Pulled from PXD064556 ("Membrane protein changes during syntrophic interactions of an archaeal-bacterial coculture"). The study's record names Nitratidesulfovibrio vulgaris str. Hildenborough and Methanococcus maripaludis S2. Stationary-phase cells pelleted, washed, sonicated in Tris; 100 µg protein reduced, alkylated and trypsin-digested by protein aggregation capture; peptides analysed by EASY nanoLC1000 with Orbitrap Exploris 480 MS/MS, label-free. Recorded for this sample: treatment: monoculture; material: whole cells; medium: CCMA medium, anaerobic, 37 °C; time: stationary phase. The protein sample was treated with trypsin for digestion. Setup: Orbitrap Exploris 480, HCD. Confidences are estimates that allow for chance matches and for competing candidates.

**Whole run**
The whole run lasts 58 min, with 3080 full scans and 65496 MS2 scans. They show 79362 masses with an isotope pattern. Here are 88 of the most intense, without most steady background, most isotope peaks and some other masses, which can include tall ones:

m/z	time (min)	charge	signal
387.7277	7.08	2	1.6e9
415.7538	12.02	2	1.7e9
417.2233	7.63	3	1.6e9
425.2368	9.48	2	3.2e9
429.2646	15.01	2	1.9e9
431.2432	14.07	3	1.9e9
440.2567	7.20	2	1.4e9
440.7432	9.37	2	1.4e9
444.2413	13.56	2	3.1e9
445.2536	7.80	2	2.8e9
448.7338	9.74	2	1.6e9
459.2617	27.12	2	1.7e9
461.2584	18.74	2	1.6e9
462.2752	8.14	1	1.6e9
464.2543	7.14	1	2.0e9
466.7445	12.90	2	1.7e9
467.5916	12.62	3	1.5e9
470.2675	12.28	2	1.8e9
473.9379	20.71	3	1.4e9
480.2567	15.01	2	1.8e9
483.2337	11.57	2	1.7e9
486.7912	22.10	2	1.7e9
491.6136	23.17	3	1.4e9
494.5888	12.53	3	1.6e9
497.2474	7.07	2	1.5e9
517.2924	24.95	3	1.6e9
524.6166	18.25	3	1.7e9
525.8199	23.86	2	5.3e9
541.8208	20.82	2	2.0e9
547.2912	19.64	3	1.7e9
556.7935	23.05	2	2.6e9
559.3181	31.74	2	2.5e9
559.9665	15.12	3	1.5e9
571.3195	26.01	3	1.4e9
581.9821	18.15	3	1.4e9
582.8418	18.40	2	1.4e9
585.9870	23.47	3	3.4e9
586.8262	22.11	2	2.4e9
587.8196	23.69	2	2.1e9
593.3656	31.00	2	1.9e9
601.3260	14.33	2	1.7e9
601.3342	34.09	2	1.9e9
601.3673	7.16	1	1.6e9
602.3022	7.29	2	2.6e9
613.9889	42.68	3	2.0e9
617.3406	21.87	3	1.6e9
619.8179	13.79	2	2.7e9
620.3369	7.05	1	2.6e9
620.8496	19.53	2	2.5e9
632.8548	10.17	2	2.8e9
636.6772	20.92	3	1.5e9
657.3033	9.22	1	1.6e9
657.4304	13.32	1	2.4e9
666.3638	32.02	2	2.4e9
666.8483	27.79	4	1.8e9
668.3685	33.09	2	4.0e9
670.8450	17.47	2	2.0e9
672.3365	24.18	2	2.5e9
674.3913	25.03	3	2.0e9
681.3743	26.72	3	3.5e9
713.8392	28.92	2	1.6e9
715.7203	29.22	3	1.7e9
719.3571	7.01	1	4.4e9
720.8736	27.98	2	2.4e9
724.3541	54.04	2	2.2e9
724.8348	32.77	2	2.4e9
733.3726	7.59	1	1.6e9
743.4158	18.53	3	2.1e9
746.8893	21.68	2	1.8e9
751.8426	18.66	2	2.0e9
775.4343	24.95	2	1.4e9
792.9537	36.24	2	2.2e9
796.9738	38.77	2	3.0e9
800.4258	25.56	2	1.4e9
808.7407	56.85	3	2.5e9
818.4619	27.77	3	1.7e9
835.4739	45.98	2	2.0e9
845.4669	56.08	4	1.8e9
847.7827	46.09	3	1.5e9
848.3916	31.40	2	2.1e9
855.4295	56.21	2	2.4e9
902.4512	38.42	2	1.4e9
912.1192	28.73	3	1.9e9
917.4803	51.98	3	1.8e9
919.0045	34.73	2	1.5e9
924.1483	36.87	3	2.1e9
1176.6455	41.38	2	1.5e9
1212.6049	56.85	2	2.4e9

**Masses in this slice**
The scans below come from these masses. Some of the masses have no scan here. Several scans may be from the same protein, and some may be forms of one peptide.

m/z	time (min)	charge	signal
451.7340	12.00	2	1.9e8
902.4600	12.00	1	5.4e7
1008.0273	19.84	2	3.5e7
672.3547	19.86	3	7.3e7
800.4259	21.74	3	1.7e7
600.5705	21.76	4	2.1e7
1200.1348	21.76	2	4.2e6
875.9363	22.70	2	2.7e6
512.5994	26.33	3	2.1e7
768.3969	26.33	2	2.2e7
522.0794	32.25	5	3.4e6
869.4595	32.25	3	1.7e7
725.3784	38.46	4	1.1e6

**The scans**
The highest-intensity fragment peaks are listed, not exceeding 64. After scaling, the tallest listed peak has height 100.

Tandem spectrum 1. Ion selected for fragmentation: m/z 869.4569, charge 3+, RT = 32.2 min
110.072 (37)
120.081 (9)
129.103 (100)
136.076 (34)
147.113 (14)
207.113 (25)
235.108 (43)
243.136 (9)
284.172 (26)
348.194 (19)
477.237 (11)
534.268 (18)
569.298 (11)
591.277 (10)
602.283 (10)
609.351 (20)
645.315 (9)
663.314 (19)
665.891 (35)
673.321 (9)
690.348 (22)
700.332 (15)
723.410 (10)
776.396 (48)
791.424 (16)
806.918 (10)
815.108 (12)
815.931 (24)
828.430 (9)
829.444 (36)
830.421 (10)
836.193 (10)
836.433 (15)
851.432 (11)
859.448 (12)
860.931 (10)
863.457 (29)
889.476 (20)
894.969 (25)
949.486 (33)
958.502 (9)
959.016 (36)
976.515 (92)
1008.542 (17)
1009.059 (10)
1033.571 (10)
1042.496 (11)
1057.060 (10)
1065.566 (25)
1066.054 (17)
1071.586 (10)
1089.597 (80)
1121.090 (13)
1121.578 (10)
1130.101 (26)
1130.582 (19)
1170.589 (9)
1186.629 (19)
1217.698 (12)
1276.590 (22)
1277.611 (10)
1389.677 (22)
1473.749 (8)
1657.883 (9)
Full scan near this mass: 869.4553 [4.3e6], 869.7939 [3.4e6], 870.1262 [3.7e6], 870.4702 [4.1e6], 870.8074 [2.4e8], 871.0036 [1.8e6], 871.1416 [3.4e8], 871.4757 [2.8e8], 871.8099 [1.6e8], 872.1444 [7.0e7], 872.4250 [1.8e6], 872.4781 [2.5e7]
Peak labels:
| m/z | ion |
|---|---|
| 147.113 | y1 +K |
| 284.172 | y2 +H |
| 534.268 | y4 +SY |
| 663.314 | y5 +E |
| 776.396 | y6 +I |
| 889.476 | y7 +I |
| 976.515 | y8 +S |
| 1089.597 | y9 +L |
| 1217.698 | y10 +K |
| 609.351 | y10²⁺ |
| 665.891 | y11²⁺ +L |
| 723.410 | y12²⁺ +D |
| 1657.883 | y14 +PD |
| 829.444 | y14²⁺ |
| 894.969 | y15²⁺ +M |
| 959.016 | y16²⁺ +K |
| 1008.542 | y17²⁺ +V |
| 1065.566 | y18²⁺ +N |
| 1130.101 | y19²⁺ +E |
| 1186.629 | y20²⁺ +I |
| 791.424 | y20³⁺ |
| 815.108 | y21³⁺ +A |
| 235.108 | b2 +YA |
| 348.194 | b3 +I |
| 477.237 | b4 +E |
| 591.277 | b5 +N |
| 690.348 | b6 +V |
| 949.486 | b8 +KM |
| 1276.590 | b11 +PDD |
| 1389.677 | b12 +L |
| 815.931 | b14²⁺ +KL |
| 859.448 | b15²⁺ +S |
| 129.103 | y1-H2O |
| 958.502 | y8-H2O |
| 1071.586 | y9-H2O |
| 1057.060 | y18-NH3²⁺ |
| 1121.090 | y19-H2O²⁺ |
| 1121.578 | y19-NH3²⁺ |
| 673.321 | b6-NH3 |
| 806.918 | b14-H2O²⁺ |
| 207.113 | a2 |
| 863.457 | precursor-H2O³⁺ |
| 243.136 | int. IE |
| 569.298 | int. PDDLK |
| 110.072 | immonium H |
| 136.076 | immonium Y |
Putative peptide: YAIENVKMPDDLKLSIIESYHK
Conf.: firm

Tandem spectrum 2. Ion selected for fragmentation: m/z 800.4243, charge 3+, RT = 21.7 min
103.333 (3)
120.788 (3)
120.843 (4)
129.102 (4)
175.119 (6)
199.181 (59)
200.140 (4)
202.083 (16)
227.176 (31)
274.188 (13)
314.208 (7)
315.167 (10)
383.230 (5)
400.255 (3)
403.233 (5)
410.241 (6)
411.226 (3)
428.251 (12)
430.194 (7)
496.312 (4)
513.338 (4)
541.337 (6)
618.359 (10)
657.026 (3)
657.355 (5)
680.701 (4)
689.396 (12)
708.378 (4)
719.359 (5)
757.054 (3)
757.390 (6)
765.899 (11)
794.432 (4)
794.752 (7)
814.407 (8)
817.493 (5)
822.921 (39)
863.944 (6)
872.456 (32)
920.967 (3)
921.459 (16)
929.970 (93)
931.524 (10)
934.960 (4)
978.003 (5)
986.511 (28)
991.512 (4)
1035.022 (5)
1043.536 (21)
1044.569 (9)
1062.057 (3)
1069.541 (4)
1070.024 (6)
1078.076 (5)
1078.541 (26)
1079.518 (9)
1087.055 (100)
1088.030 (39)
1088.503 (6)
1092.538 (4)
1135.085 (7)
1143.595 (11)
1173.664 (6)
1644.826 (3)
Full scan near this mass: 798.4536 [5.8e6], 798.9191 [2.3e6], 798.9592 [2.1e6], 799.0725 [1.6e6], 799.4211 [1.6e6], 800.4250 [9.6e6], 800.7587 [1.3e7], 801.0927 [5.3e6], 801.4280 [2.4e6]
Peak labels:
| m/z | ion |
|---|---|
| 175.119 | y1 +R |
| 274.188 | y2 +V |
| 403.233 | y3 +E |
| 618.359 | y5 +SK |
| 689.396 | y6 +A |
| 817.493 | y7 +K |
| 1173.664 | y10 +ELN |
| 765.899 | y13²⁺ +NNE |
| 1644.826 | y14 +N |
| 822.921 | y14²⁺ |
| 872.456 | y15²⁺ +V |
| 929.970 | y16²⁺ +D |
| 986.511 | y17²⁺ +I |
| 1043.536 | y18²⁺ +N |
| 1087.055 | y19²⁺ +S |
| 1143.595 | y20²⁺ +L |
| 227.176 | b2 +IL |
| 314.208 | b3 +S |
| 428.251 | b4 +N |
| 541.337 | b5 +I |
| 757.390 | y13-NH3²⁺ |
| 814.407 | y14-NH3²⁺ |
| 863.944 | y15-NH3²⁺ |
| 920.967 | y16-H2O²⁺ |
| 921.459 | y16-NH3²⁺ |
| 978.003 | y17-NH3²⁺ |
| 1035.022 | y18-NH3²⁺ |
| 1078.541 | y19-NH3²⁺ |
| 1135.085 | y20-NH3²⁺ |
| 410.241 | b4-H2O |
| 411.226 | b4-NH3 |
| 199.181 | a2 |
| 400.255 | a4 |
| 513.338 | a5 |
| 794.752 | precursor-NH3³⁺ |
| 200.140 | int. KA |
| 202.083 | int. SN |
| 315.167 | int. LSN |
| 430.194 | int. SNID |
Putative peptide: ILSNIDVNNNEELNKASKEVR
Conf.: firm

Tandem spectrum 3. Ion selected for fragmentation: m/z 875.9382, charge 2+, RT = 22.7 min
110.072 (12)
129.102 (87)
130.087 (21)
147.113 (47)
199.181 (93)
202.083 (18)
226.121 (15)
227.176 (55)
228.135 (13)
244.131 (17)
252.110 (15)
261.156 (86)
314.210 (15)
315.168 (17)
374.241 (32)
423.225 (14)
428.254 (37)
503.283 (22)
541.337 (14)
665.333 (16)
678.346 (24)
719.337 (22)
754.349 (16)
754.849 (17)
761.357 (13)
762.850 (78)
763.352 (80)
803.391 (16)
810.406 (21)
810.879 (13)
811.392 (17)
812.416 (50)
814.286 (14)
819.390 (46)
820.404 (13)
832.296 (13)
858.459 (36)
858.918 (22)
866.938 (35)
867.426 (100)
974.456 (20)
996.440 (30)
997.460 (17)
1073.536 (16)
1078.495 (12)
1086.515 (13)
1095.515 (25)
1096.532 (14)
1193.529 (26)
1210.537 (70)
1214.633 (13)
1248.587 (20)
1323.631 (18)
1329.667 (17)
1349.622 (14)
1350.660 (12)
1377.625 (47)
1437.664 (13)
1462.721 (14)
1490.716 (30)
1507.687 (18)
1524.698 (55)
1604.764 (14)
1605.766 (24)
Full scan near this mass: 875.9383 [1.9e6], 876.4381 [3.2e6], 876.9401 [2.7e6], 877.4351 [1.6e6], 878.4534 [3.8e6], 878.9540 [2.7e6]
Relative to scan 2, this peptide measures about 648.39 Da lighter. Shared peaks include scan 2's b2, b3, b4 and b5. Shifted by that mass, divided by the ion's charge: scan 2's y14 to 996.440 (y8 here), y18²⁺ to 719.337 (y12²⁺ here), y19²⁺ to 762.850 (y13²⁺ here), y20²⁺ to 819.390 (y14²⁺ here).
Peak labels:
| m/z | ion |
|---|---|
| 147.113 | y1 +K |
| 261.156 | y2 +N |
| 374.241 | y3 +L |
| 503.283 | y4 +E |
| 996.440 | y8 |
| 1095.515 | y9 +V |
| 1210.537 | y10 +D |
| 1323.631 | y11 +I |
| 1437.664 | y12 +N |
| 719.337 | y12²⁺ |
| 1524.698 | y13 +S |
| 762.850 | y13²⁺ |
| 819.390 | y14²⁺ +L |
| 227.176 | b2 +IL |
| 314.210 | b3 +S |
| 428.254 | b4 +N |
| 541.337 | b5 +I |
| 1248.587 | b11 |
| 1377.625 | b12 +E |
| 1490.716 | b13 +L |
| 1604.764 | b14 +N |
| 129.102 | y1-H2O |
| 130.087 | y1-NH3 |
| 244.131 | y2-NH3 |
| 1078.495 | y9-NH3 |
| 1507.687 | y13-NH3 |
| 754.349 | y13-NH3²⁺ |
| 810.879 | y14-NH3²⁺ |
| 199.181 | a2 |
| 1462.721 | a13 |
| 866.938 | precursor-H2O²⁺ |
| 867.426 | precursor-NH3²⁺ |
| 202.083 | int. SN |
| 228.135 | int. NI |
| 315.168 | int. LSN |
| 754.849 | y13-NH3²⁺ isotope |
| 763.352 | y13²⁺ isotope |
| 1605.766 | b14 isotope |
Putative peptide: ILSNIDVNNNEELNK + a sodium ion in place of a proton (+21.982 Da) (site open)
Conf.: good

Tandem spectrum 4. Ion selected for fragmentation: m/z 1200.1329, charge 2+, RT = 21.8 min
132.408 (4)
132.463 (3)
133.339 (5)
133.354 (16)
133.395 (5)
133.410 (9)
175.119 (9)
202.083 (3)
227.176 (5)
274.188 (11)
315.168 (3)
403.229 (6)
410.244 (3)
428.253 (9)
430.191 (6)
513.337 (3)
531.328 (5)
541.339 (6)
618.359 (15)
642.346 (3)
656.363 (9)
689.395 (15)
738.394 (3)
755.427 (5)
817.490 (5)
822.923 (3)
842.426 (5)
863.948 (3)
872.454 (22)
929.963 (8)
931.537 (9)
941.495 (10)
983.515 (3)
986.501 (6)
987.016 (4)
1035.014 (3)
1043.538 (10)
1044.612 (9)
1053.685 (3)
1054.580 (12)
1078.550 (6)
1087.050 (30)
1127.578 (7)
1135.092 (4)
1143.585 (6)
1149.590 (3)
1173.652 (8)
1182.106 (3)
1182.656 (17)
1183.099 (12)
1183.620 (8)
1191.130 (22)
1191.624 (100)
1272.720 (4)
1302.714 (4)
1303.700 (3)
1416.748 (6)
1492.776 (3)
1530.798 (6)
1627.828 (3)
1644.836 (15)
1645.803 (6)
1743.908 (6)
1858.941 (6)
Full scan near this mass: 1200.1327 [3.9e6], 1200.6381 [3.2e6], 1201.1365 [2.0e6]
The same neutral mass as scan 2, in a different charge state and at about the same time. Recurring here: scan 2's y14, y14²⁺, y15²⁺, y16²⁺, y17²⁺, y18²⁺, y19²⁺ and y20²⁺.
Peak labels:
| m/z | ion |
|---|---|
| 175.119 | y1 +R |
| 274.188 | y2 +V |
| 403.229 | y3 +E |
| 531.328 | y4 +K |
| 618.359 | y5 +S |
| 689.395 | y6 +A |
| 817.490 | y7 +K |
| 931.537 | y8 +N |
| 1044.612 | y9 +L |
| 1173.652 | y10 +E |
| 1302.714 | y11 +E |
| 1416.748 | y12 +N |
| 1530.798 | y13 +N |
| 1644.836 | y14 +N |
| 822.923 | y14²⁺ |
| 1743.908 | y15 +V |
| 872.454 | y15²⁺ |
| 1858.941 | y16 +D |
| 929.963 | y16²⁺ |
| 986.501 | y17²⁺ +I |
| 1043.538 | y18²⁺ +N |
| 1087.050 | y19²⁺ +S |
| 1143.585 | y20²⁺ +L |
| 227.176 | b2 +IL |
| 428.253 | b4 +SN |
| 541.339 | b5 +I |
| 656.363 | b6 +D |
| 755.427 | b7 +V |
| 983.515 | b9 +NN |
| 1627.828 | y14-NH3 |
| 863.948 | y15-NH3²⁺ |
| 1035.014 | y18-NH3²⁺ |
| 1078.550 | y19-NH3²⁺ |
| 1135.092 | y20-NH3²⁺ |
| 410.244 | b4-H2O |
| 738.394 | b7-NH3 |
| 513.337 | a5 |
| 1191.130 | precursor-H2O²⁺ |
| 1191.624 | precursor-NH3²⁺ |
| 202.083 | int. SN |
| 315.168 | int. LSN |
| 430.191 | int. SNID |
Putative peptide: ILSNIDVNNNEELNKASKEVR
Conf.: firm

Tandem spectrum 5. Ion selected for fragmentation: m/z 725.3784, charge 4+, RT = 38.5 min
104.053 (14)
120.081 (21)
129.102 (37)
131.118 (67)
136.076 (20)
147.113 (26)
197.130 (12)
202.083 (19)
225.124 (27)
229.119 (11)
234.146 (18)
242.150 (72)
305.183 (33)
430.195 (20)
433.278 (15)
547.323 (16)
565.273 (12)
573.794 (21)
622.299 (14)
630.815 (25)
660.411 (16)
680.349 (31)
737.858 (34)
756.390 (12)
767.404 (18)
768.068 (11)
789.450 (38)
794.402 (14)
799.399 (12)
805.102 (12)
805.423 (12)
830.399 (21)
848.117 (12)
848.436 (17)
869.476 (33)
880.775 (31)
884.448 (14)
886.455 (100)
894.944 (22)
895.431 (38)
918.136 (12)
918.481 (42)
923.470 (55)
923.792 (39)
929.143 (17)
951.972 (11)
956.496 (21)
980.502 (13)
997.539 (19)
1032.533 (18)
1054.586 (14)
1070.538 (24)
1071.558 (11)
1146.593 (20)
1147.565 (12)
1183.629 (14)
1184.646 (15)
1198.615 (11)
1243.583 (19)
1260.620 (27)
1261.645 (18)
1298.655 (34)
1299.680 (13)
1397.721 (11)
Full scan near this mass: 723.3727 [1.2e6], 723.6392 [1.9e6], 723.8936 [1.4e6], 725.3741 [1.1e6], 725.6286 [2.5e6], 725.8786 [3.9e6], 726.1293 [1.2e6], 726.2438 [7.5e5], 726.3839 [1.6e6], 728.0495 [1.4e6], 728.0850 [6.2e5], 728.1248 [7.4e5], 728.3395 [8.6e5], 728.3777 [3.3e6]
Peak labels:
| m/z | ion |
|---|---|
| 147.113 | y1 +K |
| 234.146 | y2 +S |
| 305.183 | y3 +A |
| 433.278 | y4 +K |
| 547.323 | y5 +N |
| 660.411 | y6 +L |
| 789.450 | y7 +E |
| 918.481 | y8 +E |
| 1032.533 | y9 +N |
| 1146.593 | y10 +N |
| 573.794 | y10²⁺ |
| 1260.620 | y11 +N |
| 630.815 | y11²⁺ |
| 680.349 | y12²⁺ +V |
| 737.858 | y13²⁺ +D |
| 794.402 | y14²⁺ +I |
| 894.944 | y16²⁺ +SN |
| 767.404 | y20³⁺ |
| 805.102 | y21³⁺ +I |
| 848.117 | y22³⁺ +E |
| 886.455 | y23³⁺ +D |
| 929.143 | y24³⁺ +Q |
| 242.150 | b2 +LQ |
| 884.448 | b7 |
| 997.539 | b8 +I |
| 918.136 | b24³⁺ |
| 129.102 | y1-H2O |
| 565.273 | y10-NH3²⁺ |
| 1243.583 | y11-NH3 |
| 622.299 | y11-NH3²⁺ |
| 1198.615 | y21-NH3²⁺ |
| 225.124 | b2-NH3 |
| 980.502 | b8-NH3 |
| 202.083 | int. SN |
| 229.119 | int. ID |
| 430.195 | int. SNID |
Putative peptide: LQDEIERILSNIDVNNNEELNKASK
Conf.: firm

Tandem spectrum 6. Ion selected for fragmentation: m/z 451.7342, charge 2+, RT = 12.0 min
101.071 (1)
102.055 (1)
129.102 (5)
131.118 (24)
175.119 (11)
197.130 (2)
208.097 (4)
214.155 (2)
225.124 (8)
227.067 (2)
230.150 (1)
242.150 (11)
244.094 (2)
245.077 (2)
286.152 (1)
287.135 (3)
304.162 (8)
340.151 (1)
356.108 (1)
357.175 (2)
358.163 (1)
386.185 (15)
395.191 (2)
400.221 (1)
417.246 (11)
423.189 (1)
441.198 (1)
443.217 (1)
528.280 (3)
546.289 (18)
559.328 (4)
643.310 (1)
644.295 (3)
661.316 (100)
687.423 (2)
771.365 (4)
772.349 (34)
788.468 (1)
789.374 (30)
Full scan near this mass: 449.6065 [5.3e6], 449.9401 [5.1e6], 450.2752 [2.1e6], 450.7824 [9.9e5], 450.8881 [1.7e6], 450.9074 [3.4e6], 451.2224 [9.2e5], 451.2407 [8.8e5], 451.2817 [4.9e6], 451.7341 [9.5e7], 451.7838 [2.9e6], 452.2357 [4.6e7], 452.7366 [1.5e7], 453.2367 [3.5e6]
Peak labels:
| m/z | ion |
|---|---|
| 175.119 | y1 +R |
| 304.162 | y2 +E |
| 417.246 | y3 +I |
| 546.289 | y4 +E |
| 661.316 | y5 +D |
| 789.374 | y6 +Q |
| 395.191 | y6²⁺ |
| 242.150 | b2 +LQ |
| 357.175 | b3 +D |
| 286.152 | y2-H2O |
| 287.135 | y2-NH3 |
| 400.221 | y3-NH3 |
| 528.280 | y4-H2O |
| 643.310 | y5-H2O |
| 644.295 | y5-NH3 |
| 771.365 | y6-H2O |
| 772.349 | y6-NH3 |
| 386.185 | y6-H2O²⁺ |
| 225.124 | b2-NH3 |
| 340.151 | b3-NH3 |
| 214.155 | a2 |
| 443.217 | precursor-NH3²⁺ |
| 227.067 | int. DE-H2O |
| 244.094 | int. QD |
| 245.077 | int. DE |
| 358.163 | int. DEI |
| 101.071 | immonium Q |
| 102.055 | immonium E |
Putative peptide: LQDEIER
Conf.: firm

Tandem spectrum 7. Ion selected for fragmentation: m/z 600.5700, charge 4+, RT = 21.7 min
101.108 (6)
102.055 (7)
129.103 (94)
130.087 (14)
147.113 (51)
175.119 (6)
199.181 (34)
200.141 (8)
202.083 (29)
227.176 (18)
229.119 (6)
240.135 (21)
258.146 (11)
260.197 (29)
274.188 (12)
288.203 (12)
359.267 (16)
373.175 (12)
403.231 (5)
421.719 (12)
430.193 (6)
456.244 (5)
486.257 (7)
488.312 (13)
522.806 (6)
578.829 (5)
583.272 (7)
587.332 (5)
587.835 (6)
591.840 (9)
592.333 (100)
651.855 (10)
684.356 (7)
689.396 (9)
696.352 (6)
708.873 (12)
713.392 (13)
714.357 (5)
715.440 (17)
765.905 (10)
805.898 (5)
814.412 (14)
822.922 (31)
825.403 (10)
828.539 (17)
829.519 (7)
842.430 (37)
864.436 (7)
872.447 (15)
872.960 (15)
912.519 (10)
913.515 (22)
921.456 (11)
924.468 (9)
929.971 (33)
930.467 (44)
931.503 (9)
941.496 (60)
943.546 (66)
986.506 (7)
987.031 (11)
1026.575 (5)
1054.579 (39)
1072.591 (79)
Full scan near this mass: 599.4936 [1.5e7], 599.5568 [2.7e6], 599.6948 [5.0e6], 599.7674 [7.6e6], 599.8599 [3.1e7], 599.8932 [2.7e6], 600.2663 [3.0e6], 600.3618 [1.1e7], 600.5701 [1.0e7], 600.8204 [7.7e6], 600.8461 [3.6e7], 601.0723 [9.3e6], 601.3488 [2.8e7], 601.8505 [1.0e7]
Same neutral mass as scan 2, at another charge and at about the same time. The peaks in common include that scan's y2, y3, y6, y13²⁺, y14²⁺, y15²⁺, y16²⁺ and y17²⁺.
Peak labels:
| m/z | ion |
|---|---|
| 175.119 | y1 +R |
| 274.188 | y2 +V |
| 403.231 | y3 +E |
| 689.396 | y6 +ASK |
| 522.806 | y9²⁺ +LNK |
| 587.332 | y10²⁺ +E |
| 651.855 | y11²⁺ +E |
| 708.873 | y12²⁺ +N |
| 765.905 | y13²⁺ +N |
| 822.922 | y14²⁺ +N |
| 872.447 | y15²⁺ +V |
| 929.971 | y16²⁺ +D |
| 986.506 | y17²⁺ +I |
| 227.176 | b2 +IL |
| 913.515 | y8-H2O |
| 578.829 | y10-NH3²⁺ |
| 814.412 | y14-NH3²⁺ |
| 921.456 | y16-NH3²⁺ |
| 199.181 | a2 |
| 430.193 | int. SNID |
| 101.108 | immonium K |
| 102.055 | immonium E |
| 587.835 | y10²⁺ isotope |
| 930.467 | y16²⁺ isotope |
Putative peptide: ILSNIDVNNNEELNKASKEVR
Conf.: firm
Probably co-isolated: KEDLNIEVIK, 2+, precursor 600.85. Ions: y1 147.113, b2 258.146, y2 260.197, y3 359.267, b3 373.175, b4 486.257, y4 488.312, y6 715.440, b7 842.430, b8 941.496, y8 943.546, b9 1054.579, y9 1072.591

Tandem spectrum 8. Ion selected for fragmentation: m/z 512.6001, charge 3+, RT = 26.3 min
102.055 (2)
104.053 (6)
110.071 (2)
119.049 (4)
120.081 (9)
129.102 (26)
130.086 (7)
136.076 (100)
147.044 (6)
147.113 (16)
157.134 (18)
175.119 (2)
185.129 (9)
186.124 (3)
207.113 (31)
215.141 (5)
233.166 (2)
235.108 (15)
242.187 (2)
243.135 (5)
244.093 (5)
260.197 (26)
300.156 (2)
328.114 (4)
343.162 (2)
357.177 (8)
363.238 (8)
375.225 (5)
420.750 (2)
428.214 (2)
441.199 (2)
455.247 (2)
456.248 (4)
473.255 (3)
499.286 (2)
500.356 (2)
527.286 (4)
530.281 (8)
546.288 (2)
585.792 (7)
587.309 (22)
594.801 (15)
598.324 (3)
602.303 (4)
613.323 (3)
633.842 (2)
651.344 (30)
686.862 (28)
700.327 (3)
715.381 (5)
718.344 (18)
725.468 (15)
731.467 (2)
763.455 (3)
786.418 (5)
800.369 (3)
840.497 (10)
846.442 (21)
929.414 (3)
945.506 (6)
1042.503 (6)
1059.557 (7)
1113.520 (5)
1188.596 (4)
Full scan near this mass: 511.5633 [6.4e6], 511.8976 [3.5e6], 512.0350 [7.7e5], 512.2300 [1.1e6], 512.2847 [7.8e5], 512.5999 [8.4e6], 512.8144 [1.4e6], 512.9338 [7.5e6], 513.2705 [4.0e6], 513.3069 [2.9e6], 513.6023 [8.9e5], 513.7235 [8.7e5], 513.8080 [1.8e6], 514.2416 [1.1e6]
Against scan 1, the neutral mass is about 1070.57 Da lighter. Recurring here: scan 1's b2 and y1. Shifted by that mass, divided by the ion's charge: scan 1's y14 to 587.309 (y5 here), y17²⁺ to 473.255 (y8²⁺ here), y18²⁺ to 530.281 (y9²⁺ here), y19²⁺ to 594.801 (y10²⁺ here), y20²⁺ to 651.344 (y11²⁺ here).
Peak labels:
| m/z | ion |
|---|---|
| 147.113 | y1 +K |
| 260.197 | y2 +L |
| 375.225 | y3 +D |
| 587.309 | y5 +PD |
| 718.344 | y6 +M |
| 846.442 | y7 +K |
| 945.506 | y8 +V |
| 473.255 | y8²⁺ |
| 1059.557 | y9 +N |
| 530.281 | y9²⁺ |
| 1188.596 | y10 +E |
| 594.801 | y10²⁺ |
| 651.344 | y11²⁺ +I |
| 686.862 | y12²⁺ +A |
| 235.108 | b2 +YA |
| 129.102 | y1-H2O |
| 130.086 | y1-NH3 |
| 242.187 | y2-H2O |
| 585.792 | y10-H2O²⁺ |
| 207.113 | a2 |
| 157.134 | int. AI-CO |
| 185.129 | int. AI |
| 215.141 | int. IE-CO |
| 243.135 | int. IE |
| 244.093 | int. EN |
| 328.114 | int. PDD |
| 343.162 | int. ENV |
| 357.177 | int. IEN |
| 428.214 | int. AIEN |
| 441.199 | int. PDDL |
| 456.248 | int. IENV |
| 102.055 | immonium E |
| 104.053 | immonium M |
| 136.076 | immonium Y |
Putative peptide: YAIENVKMPDDLK
Conf.: firm

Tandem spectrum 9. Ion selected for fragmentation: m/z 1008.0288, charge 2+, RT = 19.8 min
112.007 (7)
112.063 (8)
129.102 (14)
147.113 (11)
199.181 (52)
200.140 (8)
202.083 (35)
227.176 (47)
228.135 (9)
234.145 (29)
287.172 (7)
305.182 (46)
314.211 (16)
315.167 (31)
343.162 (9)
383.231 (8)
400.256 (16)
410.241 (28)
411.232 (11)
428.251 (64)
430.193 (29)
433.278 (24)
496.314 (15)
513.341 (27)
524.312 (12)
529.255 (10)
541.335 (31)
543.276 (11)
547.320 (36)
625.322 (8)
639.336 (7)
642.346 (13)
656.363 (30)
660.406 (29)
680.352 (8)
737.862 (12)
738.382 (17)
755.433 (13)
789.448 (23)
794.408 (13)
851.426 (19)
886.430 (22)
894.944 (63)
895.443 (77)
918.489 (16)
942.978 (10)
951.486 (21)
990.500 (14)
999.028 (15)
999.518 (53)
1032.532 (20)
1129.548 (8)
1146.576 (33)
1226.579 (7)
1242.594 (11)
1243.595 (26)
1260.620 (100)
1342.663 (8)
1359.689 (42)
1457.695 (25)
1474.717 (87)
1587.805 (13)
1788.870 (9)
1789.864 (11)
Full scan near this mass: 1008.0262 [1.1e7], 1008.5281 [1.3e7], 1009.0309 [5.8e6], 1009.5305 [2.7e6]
Compared with scan 7, the neutral mass is about 384.21 Da lighter. Shared peaks include that scan's b2. Shifted by that mass, divided by the ion's charge: that scan's y6 to 305.182 (y3 here), y15²⁺ to 680.352 (y12²⁺ here), y16²⁺ to 737.862 (y13²⁺ here), y17²⁺ to 794.408 (y14²⁺ here).
Peak labels:
| m/z | ion |
|---|---|
| 147.113 | y1 +K |
| 234.145 | y2 +S |
| 305.182 | y3 +A |
| 433.278 | y4 +K |
| 547.320 | y5 +N |
| 660.406 | y6 +L |
| 789.448 | y7 +E |
| 918.489 | y8 +E |
| 1032.532 | y9 +N |
| 1146.576 | y10 +N |
| 1260.620 | y11 +N |
| 1359.689 | y12 +V |
| 680.352 | y12²⁺ |
| 1474.717 | y13 +D |
| 737.862 | y13²⁺ |
| 1587.805 | y14 +I |
| 794.408 | y14²⁺ |
| 851.426 | y15²⁺ +N |
| 1788.870 | y16 +S |
| 894.944 | y16²⁺ |
| 951.486 | y17²⁺ +L |
| 227.176 | b2 +IL |
| 314.211 | b3 +S |
| 428.251 | b4 +N |
| 541.335 | b5 +I |
| 656.363 | b6 +D |
| 755.433 | b7 +V |
| 129.102 | y1-H2O |
| 287.172 | y3-H2O |
| 1129.548 | y10-NH3 |
| 1243.595 | y11-NH3 |
| 1342.663 | y12-NH3 |
| 1457.695 | y13-NH3 |
| 886.430 | y16-NH3²⁺ |
| 942.978 | y17-NH3²⁺ |
| 410.241 | b4-H2O |
| 524.312 | b5-NH3 |
| 639.336 | b6-NH3 |
| 199.181 | a2 |
| 400.256 | a4 |
| 513.341 | a5 |
| 999.028 | precursor-H2O²⁺ |
| 999.518 | precursor-NH3²⁺ |
| 200.140 | int. KA |
| 202.083 | int. SN |
| 228.135 | int. NI |
| 315.167 | int. LSN |
| 343.162 | int. NID |
| 430.193 | int. SNID |
| 895.443 | y16²⁺ isotope |
| 1789.864 | y16 isotope |
Putative peptide: ILSNIDVNNNEELNKASK
Conf.: firm

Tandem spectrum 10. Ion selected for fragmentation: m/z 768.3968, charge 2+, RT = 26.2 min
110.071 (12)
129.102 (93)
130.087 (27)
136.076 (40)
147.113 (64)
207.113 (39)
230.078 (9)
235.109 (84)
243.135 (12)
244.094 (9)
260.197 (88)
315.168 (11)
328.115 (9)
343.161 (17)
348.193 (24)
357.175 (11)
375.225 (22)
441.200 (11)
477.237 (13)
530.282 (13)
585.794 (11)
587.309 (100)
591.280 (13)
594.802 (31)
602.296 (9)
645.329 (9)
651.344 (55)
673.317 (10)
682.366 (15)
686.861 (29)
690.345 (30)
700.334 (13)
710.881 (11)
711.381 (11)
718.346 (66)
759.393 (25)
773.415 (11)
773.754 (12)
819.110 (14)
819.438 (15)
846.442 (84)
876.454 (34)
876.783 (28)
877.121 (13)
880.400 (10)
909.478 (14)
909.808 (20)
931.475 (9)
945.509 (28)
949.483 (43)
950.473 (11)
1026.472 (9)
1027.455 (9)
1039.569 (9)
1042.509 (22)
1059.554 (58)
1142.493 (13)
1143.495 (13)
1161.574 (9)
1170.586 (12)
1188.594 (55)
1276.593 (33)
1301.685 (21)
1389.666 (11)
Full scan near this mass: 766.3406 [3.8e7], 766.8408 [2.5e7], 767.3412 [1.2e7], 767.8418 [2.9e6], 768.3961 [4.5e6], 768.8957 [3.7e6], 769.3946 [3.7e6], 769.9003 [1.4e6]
The same neutral mass as scan 8, at another charge and at about the same time. The peaks in common include scan 8's y7, y8, y9, y9²⁺, y10, y10²⁺, y11²⁺ and y12²⁺.
Peak labels:
| m/z | ion |
|---|---|
| 147.113 | y1 +K |
| 260.197 | y2 +L |
| 375.225 | y3 +D |
| 587.309 | y5 +PD |
| 718.346 | y6 +M |
| 846.442 | y7 +K |
| 945.509 | y8 +V |
| 1059.554 | y9 +N |
| 530.282 | y9²⁺ |
| 1188.594 | y10 +E |
| 594.802 | y10²⁺ |
| 1301.685 | y11 +I |
| 651.344 | y11²⁺ |
| 686.861 | y12²⁺ +A |
| 235.109 | b2 +YA |
| 348.193 | b3 +I |
| 477.237 | b4 +E |
| 591.280 | b5 +N |
| 690.345 | b6 +V |
| 949.483 | b8 +KM |
| 1161.574 | b10 +PD |
| 1276.593 | b11 +D |
| 1389.666 | b12 +L |
| 129.102 | y1-H2O |
| 130.087 | y1-NH3 |
| 700.334 | y6-H2O |
| 1170.586 | y10-H2O |
| 585.794 | y10-H2O²⁺ |
| 673.317 | b6-NH3 |
| 931.475 | b8-H2O |
| 207.113 | a2 |
| 759.393 | precursor-H2O²⁺ |
| 243.135 | int. IE |
| 244.094 | int. EN |
| 328.115 | int. PDD |
| 343.161 | int. ENV |
| 441.200 | int. PDDL |
| 136.076 | immonium Y |
Putative peptide: YAIENVKMPDDLK
Conf.: firm

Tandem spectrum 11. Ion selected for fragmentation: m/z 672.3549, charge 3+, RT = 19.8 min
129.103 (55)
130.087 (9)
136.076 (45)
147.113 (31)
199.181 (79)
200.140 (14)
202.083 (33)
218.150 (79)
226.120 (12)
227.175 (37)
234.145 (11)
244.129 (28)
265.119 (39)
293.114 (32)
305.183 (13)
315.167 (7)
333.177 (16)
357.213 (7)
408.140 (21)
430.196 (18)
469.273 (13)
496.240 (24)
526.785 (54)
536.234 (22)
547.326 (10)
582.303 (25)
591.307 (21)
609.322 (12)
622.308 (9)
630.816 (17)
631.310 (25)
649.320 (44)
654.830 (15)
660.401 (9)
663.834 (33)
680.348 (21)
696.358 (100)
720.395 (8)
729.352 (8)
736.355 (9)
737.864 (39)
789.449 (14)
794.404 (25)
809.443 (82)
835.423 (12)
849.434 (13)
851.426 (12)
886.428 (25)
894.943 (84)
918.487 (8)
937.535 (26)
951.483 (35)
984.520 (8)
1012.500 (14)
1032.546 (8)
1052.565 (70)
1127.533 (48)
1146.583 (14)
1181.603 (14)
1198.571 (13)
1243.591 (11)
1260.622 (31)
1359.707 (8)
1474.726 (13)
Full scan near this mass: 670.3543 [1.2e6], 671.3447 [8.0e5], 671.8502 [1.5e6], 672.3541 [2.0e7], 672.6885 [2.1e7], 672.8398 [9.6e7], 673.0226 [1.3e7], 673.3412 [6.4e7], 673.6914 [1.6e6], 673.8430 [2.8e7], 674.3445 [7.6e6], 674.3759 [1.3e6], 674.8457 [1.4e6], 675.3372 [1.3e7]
The same neutral mass as scan 9, in a different charge state and at about the same time. Recurring here: that scan's y12, y12²⁺, y13, y13²⁺, y14²⁺, y15²⁺, y16²⁺ and y17²⁺.
Peak labels:
| m/z | ion |
|---|---|
| 147.113 | y1 +K |
| 234.145 | y2 +S |
| 305.183 | y3 +A |
| 547.326 | y5 +NK |
| 660.401 | y6 +L |
| 789.449 | y7 +E |
| 918.487 | y8 +E |
| 1032.546 | y9 +N |
| 1146.583 | y10 +N |
| 1260.622 | y11 +N |
| 630.816 | y11²⁺ |
| 1359.707 | y12 +V |
| 680.348 | y12²⁺ |
| 1474.726 | y13 +D |
| 737.864 | y13²⁺ |
| 794.404 | y14²⁺ +I |
| 851.426 | y15²⁺ +N |
| 894.943 | y16²⁺ +S |
| 951.483 | y17²⁺ +L |
| 227.175 | b2 +IL |
| 129.103 | y1-H2O |
| 130.087 | y1-NH3 |
| 1243.591 | y11-NH3 |
| 622.308 | y11-NH3²⁺ |
| 729.352 | y13-NH3²⁺ |
| 886.428 | y16-NH3²⁺ |
| 199.181 | a2 |
| 315.167 | int. LSN |
| 430.196 | int. SNID |
Putative peptide: ILSNIDVNNNEELNKASK
Conf.: firm
Probably co-isolated: YEDKISLYDAK, 2+, precursor 672.84. Ions: y2 218.150, b2 293.114, y3 333.177, b3 408.140, y4 496.240, b4 536.234, y5 609.322, b5 649.320, y6 696.358, b6 736.355, y7 809.443, b7 849.434, y8 937.535, b8 1012.500, y9 1052.565, b9 1127.533, y10 1181.603, b10 1198.571

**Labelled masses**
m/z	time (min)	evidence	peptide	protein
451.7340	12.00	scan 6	LQDEIER	ppsA
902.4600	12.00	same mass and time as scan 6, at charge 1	LQDEIER	ppsA
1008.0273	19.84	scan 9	ILSNIDVNNNEELNKASK	ppsA
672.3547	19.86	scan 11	ILSNIDVNNNEELNKASK	ppsA
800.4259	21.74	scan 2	ILSNIDVNNNEELNKASKEVR	ppsA
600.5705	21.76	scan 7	ILSNIDVNNNEELNKASKEVR	ppsA
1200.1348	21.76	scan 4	ILSNIDVNNNEELNKASKEVR	ppsA
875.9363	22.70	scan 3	ILSNIDVNNNEELNK and a sodium ion in place of a proton (+21.982 Da), position not fixed by the fragments	ppsA
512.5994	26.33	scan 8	YAIENVKMPDDLK	ppsA
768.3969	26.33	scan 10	YAIENVKMPDDLK	ppsA
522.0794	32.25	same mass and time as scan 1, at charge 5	YAIENVKMPDDLKLSIIESYHK	ppsA
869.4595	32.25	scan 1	YAIENVKMPDDLKLSIIESYHK	ppsA
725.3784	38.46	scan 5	LQDEIERILSNIDVNNNEELNKASK	ppsA

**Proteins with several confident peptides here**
- Scans 1, 2, 3, 4, 5, 6, 7, 8, 9, 10 and 11: 7 peptides of Phosphoenolpyruvate synthase (ppsA, Q6LY97). These scans cover residues 55-104 of its 758 residues.